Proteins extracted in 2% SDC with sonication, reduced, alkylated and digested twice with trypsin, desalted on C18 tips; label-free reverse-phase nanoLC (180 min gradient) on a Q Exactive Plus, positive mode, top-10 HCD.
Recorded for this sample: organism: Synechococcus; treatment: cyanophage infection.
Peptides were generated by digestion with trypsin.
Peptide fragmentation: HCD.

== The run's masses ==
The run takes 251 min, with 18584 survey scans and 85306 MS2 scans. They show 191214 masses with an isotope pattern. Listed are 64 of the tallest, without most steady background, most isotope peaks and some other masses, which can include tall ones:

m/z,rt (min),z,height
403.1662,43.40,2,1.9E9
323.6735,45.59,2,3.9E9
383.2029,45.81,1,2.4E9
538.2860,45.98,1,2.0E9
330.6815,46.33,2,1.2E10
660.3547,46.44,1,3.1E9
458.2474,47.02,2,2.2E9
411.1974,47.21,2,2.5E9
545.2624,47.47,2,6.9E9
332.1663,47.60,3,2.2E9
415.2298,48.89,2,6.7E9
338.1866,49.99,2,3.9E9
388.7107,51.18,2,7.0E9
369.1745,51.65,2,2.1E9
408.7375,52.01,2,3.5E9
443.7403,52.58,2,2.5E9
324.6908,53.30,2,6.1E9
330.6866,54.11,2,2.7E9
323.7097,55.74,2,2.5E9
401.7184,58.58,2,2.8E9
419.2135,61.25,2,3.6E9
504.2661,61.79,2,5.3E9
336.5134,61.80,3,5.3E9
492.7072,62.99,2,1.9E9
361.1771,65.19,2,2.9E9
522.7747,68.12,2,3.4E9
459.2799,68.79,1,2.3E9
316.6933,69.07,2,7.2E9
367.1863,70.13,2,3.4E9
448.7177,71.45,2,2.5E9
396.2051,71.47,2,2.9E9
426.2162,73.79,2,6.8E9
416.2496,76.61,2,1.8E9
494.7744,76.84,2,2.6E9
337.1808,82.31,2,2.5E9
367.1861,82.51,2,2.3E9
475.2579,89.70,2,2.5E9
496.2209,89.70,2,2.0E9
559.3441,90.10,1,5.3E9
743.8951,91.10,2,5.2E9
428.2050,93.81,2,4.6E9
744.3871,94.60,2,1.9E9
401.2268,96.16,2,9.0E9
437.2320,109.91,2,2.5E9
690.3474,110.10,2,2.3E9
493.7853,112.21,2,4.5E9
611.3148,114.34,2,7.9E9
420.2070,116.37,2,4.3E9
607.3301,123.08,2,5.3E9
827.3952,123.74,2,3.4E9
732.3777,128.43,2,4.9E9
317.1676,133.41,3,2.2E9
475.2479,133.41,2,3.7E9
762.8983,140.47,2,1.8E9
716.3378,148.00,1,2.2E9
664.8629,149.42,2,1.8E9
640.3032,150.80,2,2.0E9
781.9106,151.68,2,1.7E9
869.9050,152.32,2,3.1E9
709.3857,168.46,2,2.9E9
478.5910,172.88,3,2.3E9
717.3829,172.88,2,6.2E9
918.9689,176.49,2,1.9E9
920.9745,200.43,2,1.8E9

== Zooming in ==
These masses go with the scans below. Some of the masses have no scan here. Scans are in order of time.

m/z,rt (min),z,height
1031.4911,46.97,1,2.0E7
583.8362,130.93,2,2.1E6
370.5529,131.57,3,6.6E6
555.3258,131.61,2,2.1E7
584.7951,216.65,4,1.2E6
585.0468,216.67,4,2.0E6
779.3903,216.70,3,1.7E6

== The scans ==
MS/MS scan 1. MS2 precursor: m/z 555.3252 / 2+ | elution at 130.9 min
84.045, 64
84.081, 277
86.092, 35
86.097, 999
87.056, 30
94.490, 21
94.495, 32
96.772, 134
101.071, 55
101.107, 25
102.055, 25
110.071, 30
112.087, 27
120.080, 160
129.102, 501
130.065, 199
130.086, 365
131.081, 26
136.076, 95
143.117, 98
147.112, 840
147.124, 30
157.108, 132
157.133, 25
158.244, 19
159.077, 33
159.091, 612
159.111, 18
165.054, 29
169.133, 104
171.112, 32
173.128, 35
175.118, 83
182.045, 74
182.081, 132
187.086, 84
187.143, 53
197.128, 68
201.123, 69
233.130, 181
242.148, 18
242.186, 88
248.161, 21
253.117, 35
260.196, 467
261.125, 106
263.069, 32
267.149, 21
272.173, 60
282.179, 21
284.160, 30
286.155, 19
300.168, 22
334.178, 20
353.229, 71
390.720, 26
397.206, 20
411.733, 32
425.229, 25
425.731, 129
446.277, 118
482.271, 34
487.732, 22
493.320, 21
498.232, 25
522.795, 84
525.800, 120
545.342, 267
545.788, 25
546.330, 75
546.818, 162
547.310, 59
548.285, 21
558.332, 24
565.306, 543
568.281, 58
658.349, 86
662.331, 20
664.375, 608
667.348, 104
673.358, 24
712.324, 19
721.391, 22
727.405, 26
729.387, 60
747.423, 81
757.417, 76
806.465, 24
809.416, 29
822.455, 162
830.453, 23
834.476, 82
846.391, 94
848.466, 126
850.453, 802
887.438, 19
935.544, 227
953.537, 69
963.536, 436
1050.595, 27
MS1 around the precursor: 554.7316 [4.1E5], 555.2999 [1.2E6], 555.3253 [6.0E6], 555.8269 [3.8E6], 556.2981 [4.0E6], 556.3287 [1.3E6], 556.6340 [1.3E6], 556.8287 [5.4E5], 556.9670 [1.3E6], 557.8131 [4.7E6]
Possible identities:
  RPVPDVWLK (prob. 99%)
Matched peaks: 86.097: immonium L/I, 147.112: y1+, 850.453: b7+, 159.091: immonium W, 664.375: b6+, 565.306: b5+, 129.102: y1-H2O+, 260.196: y2+, 963.536: b8+, 130.086: y1-NH3+, 84.081: immonium K-NH3, 545.342: y4+, 935.544: a8+, 822.455: a7+, 425.731: b7++, 446.277: y3+, 169.133: int(PV-CO), 242.186: y2-H2O+, 757.417: y6+, 353.229: b3+, 953.537: y8+, 197.128: int(PV), 272.173: int(WL-CO), 482.271: b8++, 112.087: immonium R-NH3, 498.232: int(PDVW), 101.107: immonium K, 300.168: int(WL), 548.285: b5-NH3+, 286.155: int(VW)

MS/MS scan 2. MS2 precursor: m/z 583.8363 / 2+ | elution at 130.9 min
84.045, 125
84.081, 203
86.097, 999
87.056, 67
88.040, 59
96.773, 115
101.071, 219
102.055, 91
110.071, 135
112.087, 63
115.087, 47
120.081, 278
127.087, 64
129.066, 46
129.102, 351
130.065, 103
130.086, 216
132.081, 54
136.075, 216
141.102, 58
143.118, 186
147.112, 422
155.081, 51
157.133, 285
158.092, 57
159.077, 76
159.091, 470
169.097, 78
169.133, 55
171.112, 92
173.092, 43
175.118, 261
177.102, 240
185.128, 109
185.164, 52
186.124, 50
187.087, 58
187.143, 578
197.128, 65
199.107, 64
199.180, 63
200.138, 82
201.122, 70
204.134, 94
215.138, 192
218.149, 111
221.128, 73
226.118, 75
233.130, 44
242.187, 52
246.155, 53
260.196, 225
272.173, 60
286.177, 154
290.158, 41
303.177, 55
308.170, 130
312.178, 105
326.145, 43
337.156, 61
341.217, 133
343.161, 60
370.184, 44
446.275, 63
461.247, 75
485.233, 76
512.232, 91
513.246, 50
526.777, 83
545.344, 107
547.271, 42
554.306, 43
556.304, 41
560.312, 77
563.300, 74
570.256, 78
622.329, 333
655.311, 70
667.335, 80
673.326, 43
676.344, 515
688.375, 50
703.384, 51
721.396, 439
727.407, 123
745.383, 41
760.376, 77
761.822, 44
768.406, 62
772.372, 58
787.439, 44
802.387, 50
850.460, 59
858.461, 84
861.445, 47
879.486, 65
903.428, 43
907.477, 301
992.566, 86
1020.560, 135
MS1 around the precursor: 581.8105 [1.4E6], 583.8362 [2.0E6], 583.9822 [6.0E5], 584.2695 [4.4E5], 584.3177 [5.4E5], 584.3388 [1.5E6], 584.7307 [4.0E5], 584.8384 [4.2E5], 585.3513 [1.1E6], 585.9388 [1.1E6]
Possible identities:
  [Carbamidomethyl]-RPVPDVWLK (prob. 25%)
  RPVPD[Carbamidomethyl]VWLK (prob. 15%)
Too few site-determining ions to place the modification firmly.
Matched peaks, assuming the first: 86.097: immonium L/I, 159.091: immonium W, 721.396: b6+, 147.112: y1+, 129.102: y1-H2O+, 622.329: b5+, 907.477: b7+, 260.196: y2+, 130.086: y1-NH3+, 84.081: immonium K-NH3, 1020.560: b8+, 545.344: y4+, 992.566: a8+, 879.486: a7+, 112.087: immonium R-NH3, 446.275: y3+, 88.040: immonium D, 242.187: y2-H2O+, 703.384: b6-H2O+

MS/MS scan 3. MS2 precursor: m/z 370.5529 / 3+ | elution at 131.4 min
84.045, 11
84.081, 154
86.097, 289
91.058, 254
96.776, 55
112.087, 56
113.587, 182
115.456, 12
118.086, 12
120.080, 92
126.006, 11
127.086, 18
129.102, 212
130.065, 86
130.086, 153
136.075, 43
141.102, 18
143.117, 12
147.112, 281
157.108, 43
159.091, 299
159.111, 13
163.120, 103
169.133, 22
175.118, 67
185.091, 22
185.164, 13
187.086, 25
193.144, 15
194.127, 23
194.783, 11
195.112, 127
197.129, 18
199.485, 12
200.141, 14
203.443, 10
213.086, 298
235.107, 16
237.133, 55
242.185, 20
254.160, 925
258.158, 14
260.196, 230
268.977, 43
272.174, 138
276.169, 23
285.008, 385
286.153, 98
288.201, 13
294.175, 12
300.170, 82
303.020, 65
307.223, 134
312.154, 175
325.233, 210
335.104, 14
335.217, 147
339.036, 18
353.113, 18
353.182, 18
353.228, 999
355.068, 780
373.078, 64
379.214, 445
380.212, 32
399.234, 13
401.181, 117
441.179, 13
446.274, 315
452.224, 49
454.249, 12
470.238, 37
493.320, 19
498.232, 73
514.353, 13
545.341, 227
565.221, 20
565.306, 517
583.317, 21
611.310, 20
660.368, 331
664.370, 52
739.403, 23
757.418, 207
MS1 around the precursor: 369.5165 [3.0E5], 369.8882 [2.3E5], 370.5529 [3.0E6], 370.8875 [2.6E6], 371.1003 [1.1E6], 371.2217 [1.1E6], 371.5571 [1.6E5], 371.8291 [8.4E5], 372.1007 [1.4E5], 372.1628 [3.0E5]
The same neutral mass as scan 1, in a different charge state and at about the same time. Shared peaks include scan 1's b3+, b5+, b6+, y1+, y2+, y3+, y4+ and y6+.
Possible identities:
  RPVPDVWLK (prob. 99%)
Matched peaks: 353.228: b3+, 254.160: b2+, 565.306: b5+, 379.214: y6++, 660.368: y5+, 446.274: y3+, 159.091: immonium W, 213.086: int(PD), 86.097: immonium L/I, 147.112: y1+, 260.196: y2+, 545.341: y4+, 129.102: y1-H2O+, 325.233: a3+, 757.418: y6+, 312.154: int(VPD), 84.081: immonium K-NH3, 130.086: y1-NH3+, 335.217: b3-H2O+, 272.174: int(WL-CO), 401.181: int(DVW), 286.153: int(VW), 300.170: int(WL), 498.232: int(PDVW), 112.087: immonium R-NH3, 237.133: b2-NH3+, 664.370: b6+, 739.403: y6-H2O+, 185.091: int(PD-CO), 169.133: int(PV-CO), 242.185: y2-H2O+, 197.129: int(PV), 258.158: int(VW-CO), 399.234: int(VWL)

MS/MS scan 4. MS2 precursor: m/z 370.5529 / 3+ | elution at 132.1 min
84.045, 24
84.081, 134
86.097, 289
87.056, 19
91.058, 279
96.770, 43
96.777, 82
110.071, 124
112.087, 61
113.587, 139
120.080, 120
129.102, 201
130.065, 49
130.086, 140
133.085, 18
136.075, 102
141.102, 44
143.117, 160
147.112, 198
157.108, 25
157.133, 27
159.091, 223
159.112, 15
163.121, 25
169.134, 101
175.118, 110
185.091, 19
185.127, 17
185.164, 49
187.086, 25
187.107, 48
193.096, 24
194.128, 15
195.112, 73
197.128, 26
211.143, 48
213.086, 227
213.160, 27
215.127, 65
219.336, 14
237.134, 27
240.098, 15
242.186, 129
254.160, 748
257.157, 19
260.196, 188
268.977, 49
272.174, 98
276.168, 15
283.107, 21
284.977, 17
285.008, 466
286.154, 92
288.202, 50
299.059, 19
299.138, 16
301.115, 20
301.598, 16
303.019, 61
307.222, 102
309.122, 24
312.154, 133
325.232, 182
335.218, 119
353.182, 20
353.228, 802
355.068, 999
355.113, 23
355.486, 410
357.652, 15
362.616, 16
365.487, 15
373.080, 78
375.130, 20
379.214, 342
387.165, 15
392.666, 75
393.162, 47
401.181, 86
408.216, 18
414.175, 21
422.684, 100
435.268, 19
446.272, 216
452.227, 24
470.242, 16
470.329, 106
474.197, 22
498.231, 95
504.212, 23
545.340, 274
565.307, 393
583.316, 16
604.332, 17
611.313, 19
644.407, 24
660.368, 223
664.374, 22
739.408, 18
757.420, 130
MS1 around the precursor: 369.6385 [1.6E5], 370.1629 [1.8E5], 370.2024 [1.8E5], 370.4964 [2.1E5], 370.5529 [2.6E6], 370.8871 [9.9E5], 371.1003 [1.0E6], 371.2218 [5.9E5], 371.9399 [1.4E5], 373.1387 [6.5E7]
Same precursor as scan 3. The peaks in common include scan 3's b6+, y1+, y2+, y3+, y4+, y5+, y6+ and y6++.
Possible identities:
  RPVPDVWLK (prob. 99%)
Matched peaks: 353.228: b3+, 254.160: b2+, 565.307: b5+, 379.214: y6++, 86.097: immonium L/I, 545.340: y4+, 213.086: int(PD), 660.368: y5+, 159.091: immonium W, 446.272: y3+, 129.102: y1-H2O+, 147.112: y1+, 260.196: y2+, 325.232: a3+, 130.086: y1-NH3+, 84.081: immonium K-NH3, 312.154: int(VPD), 757.420: y6+, 242.186: y2-H2O+, 335.218: b3-H2O+, 169.134: int(PV-CO), 498.231: int(PDVW), 286.154: int(VW), 401.181: int(DVW), 215.127: y3-NH3++, 112.087: immonium R-NH3, 237.134: b2-NH3+, 197.128: int(PV), 664.374: b6+, 185.091: int(PD-CO), 611.313: int(PDVWL), 739.408: y6-H2O+

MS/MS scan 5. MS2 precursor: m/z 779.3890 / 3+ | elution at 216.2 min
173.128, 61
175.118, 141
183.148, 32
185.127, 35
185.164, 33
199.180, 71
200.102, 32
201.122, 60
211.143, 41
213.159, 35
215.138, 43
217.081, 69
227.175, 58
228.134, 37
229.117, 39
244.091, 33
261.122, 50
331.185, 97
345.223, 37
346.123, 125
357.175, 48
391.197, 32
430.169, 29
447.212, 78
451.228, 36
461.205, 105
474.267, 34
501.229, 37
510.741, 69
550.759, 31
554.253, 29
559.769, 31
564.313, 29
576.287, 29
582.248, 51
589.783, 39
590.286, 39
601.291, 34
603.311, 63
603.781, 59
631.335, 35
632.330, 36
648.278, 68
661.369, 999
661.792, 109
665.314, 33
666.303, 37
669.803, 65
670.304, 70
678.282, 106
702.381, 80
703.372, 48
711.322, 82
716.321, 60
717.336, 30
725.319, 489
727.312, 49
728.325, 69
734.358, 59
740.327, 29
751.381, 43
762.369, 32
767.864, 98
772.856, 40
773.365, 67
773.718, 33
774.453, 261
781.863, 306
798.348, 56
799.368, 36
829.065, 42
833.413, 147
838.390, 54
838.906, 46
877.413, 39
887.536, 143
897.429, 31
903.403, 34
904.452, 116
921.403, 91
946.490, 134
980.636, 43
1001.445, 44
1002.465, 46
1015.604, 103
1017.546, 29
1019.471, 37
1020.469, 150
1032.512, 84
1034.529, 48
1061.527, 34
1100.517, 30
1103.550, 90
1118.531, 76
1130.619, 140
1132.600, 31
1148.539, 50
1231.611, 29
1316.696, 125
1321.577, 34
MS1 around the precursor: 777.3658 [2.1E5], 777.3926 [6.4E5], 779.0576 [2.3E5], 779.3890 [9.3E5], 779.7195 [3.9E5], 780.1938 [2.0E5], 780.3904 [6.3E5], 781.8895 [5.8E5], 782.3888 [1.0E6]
Possible identities:
  TDEVHTTHVWDQLIPIFER (prob. 99%)
Matched peaks: 661.369: y5+, 725.319: b12++, 781.863: b13++, 774.453: y6+, 1020.469: b9+, 887.536: y7+, 175.118: y1+, 1130.619: y9+, 946.490: y15++, 1316.696: y10+, 346.123: b3+, 461.205: b8++, 331.185: y5++, 921.403: b8+, 199.180: int(LI-CO), 217.081: b2+, 510.741: b9++, 201.122: int(EV-CO), 716.321: b12-H2O++, 603.781: b10++, 227.175: int(LI), 582.248: b5+, 357.175: int(DQL), 1002.465: b9-H2O+, 211.143: int(IP), 772.856: b13-H2O++, 229.117: int(EV), 451.228: y3+, 903.403: b8-H2O+, 1321.577: b11+, 773.718: precursor-NH3+++, 244.091: int(DQ), 183.148: int(IP-CO), 564.313: y4+, 430.169: int(WDQ), 554.253: a5+

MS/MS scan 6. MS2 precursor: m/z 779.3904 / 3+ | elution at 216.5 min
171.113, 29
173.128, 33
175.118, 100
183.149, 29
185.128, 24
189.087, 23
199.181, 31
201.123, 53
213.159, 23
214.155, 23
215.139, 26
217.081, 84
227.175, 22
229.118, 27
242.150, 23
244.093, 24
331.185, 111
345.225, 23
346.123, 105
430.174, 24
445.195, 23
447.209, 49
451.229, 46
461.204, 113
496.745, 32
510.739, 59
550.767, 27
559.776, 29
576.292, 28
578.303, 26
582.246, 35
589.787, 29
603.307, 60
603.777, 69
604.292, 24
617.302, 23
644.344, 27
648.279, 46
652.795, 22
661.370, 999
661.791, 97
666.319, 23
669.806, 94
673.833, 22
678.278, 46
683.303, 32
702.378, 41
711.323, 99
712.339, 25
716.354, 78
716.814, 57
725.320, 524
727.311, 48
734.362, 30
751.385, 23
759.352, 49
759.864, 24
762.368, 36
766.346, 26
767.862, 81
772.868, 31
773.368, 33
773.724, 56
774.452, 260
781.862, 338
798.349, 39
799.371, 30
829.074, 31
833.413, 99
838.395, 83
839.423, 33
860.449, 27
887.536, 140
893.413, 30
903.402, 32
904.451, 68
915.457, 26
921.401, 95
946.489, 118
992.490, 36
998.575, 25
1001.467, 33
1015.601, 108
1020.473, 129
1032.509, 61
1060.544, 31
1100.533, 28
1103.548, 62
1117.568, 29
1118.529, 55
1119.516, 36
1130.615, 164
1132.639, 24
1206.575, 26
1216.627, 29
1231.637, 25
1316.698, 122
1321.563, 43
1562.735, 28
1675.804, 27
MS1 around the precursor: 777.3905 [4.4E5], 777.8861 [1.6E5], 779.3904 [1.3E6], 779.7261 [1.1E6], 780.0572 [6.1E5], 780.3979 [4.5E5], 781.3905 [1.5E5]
The same precursor as scan 5 and at about the same time. Shared peaks include that scan's y3+, y5+, y5++, y6+, y7+, y9+, y10+ and y15++.
Possible identities:
  TDEVHTTHVWDQLIPIFER (prob. 99%)
Matched peaks: 661.370: y5+, 725.320: b12++, 781.862: b13++, 774.452: y6+, 1130.615: y9+, 887.536: y7+, 1020.473: b9+, 1316.698: y10+, 946.489: y15++, 461.204: b8++, 331.185: y5++, 1015.601: y8+, 346.123: b3+, 175.118: y1+, 921.401: b8+, 217.081: b2+, 838.395: b14++, 603.777: b10++, 510.739: b9++, 716.814: b12-NH3++, 773.724: precursor-NH3+++, 201.123: int(EV-CO), 451.229: y3+, 1321.563: b11+, 582.246: b5+, 773.368: b13-H2O++ 13C, 683.303: b6+, 903.402: b8-H2O+, 772.868: b13-H2O++, 199.181: int(LI-CO), 1060.544: y17++, 893.413: a8+, 1562.735: b13+, 644.344: y5-NH3+, 1675.804: b14+, 229.118: int(EV), 998.575: y8-NH3+, 244.093: int(DQ), 445.195: b4+, 242.150: int(QL), 214.155: int(QL-CO), 189.087: a2+, 227.175: int(LI)

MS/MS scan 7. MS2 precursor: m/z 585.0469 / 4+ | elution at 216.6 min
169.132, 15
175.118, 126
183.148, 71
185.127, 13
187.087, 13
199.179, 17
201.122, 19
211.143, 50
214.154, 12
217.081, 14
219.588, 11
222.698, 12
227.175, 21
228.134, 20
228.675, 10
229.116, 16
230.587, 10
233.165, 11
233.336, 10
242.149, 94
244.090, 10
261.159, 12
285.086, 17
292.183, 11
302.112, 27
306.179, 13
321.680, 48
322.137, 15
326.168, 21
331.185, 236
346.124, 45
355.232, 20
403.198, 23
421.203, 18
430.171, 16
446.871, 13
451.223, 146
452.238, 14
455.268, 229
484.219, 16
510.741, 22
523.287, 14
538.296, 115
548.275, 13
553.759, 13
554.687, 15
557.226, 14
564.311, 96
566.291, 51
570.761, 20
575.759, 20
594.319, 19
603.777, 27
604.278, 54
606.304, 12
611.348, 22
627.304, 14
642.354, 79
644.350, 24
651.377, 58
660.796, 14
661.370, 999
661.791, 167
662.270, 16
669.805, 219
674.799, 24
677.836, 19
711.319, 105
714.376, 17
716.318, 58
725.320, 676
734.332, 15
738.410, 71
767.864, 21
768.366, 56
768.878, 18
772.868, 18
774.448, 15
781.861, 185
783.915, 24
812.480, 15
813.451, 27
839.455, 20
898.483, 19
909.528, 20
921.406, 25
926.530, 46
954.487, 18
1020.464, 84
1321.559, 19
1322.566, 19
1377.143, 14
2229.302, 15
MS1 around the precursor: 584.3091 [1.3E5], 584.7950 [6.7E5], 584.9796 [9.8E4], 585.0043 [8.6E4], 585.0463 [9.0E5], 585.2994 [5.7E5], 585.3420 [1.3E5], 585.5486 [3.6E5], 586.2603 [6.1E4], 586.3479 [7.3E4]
Possible identities:
  TDEVHTTHVWDQLIPIFER at M+1 (prob. 99%)
Matched peaks: 661.370: y5+, 725.320: b12++, 331.185: y5++, 781.861: b13++, 451.223: y3+, 175.118: y1+, 564.311: y4+, 242.149: int(QL), 1020.464: b9+, 183.148: int(IP-CO), 716.318: b12-H2O++, 604.278: b10++ 13C, 211.143: int(IP), 346.124: b3+, 603.777: b10++, 302.112: int(WD), 921.406: b8+, 510.741: b9++, 227.175: int(LI), 355.232: int(QLI), 1322.566: b11+ 13C, 1321.559: b11+, 201.122: int(EV-CO), 199.179: int(LI-CO), 229.116: int(EV), 430.171: int(WDQ), 774.448: y6+, 217.081: b2+, 214.154: int(QL-CO), 261.159: int(IF), 233.165: int(IF-CO), 244.090: int(DQ)

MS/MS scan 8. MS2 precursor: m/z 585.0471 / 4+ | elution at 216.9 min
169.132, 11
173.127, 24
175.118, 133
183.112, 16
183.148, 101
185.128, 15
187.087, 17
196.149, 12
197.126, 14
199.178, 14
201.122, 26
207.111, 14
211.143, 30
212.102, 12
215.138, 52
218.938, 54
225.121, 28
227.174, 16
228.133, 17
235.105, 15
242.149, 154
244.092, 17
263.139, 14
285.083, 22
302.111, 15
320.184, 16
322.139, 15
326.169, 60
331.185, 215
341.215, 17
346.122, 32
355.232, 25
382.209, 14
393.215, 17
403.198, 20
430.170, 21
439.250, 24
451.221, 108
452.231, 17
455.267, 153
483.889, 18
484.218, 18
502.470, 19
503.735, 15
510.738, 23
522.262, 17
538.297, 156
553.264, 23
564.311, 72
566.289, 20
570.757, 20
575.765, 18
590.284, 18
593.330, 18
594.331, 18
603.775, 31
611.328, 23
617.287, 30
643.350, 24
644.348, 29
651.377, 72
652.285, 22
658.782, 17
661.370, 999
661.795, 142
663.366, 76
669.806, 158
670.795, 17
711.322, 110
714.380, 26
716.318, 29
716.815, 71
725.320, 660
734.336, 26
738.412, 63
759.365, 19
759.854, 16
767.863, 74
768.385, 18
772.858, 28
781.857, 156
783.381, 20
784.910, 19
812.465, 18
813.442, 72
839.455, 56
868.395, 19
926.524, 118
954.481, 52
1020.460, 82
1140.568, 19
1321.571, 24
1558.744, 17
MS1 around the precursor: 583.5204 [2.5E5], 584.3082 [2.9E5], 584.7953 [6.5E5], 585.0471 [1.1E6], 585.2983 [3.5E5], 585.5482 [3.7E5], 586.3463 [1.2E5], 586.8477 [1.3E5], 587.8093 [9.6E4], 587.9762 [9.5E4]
Possible identities:
  TDEVHTTHVWDQLIPIFER at M+1 (prob. 99%)
Matched peaks: 661.370: y5+, 725.320: b12++, 331.185: y5++, 781.857: b13++, 242.149: int(QL), 175.118: y1+, 451.221: y3+, 183.148: int(IP-CO), 1020.460: b9+, 564.311: y4+, 716.815: b12-NH3++, 346.122: b3+, 603.775: b10++, 211.143: int(IP), 716.318: b12-H2O++, 644.348: y5-H2O+ 13C, 772.858: b13-H2O++, 355.232: int(QLI), 1321.571: b11+, 643.350: y5-H2O+, 510.738: b9++, 652.285: b11-H2O++, 430.170: int(WDQ), 483.889: b12+++, 244.092: int(DQ), 227.174: int(LI), 302.111: int(WD), 199.178: int(LI-CO)

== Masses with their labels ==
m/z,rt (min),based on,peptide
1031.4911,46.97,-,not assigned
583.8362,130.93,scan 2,[Carbamidomethyl]-RPVPDVWLK (only a guess)
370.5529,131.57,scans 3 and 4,RPVPDVWLK
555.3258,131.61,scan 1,RPVPDVWLK
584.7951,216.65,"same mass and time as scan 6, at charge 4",TDEVHTTHVWDQLIPIFER
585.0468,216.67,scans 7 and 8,TDEVHTTHVWDQLIPIFER at M+1
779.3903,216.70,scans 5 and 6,TDEVHTTHVWDQLIPIFER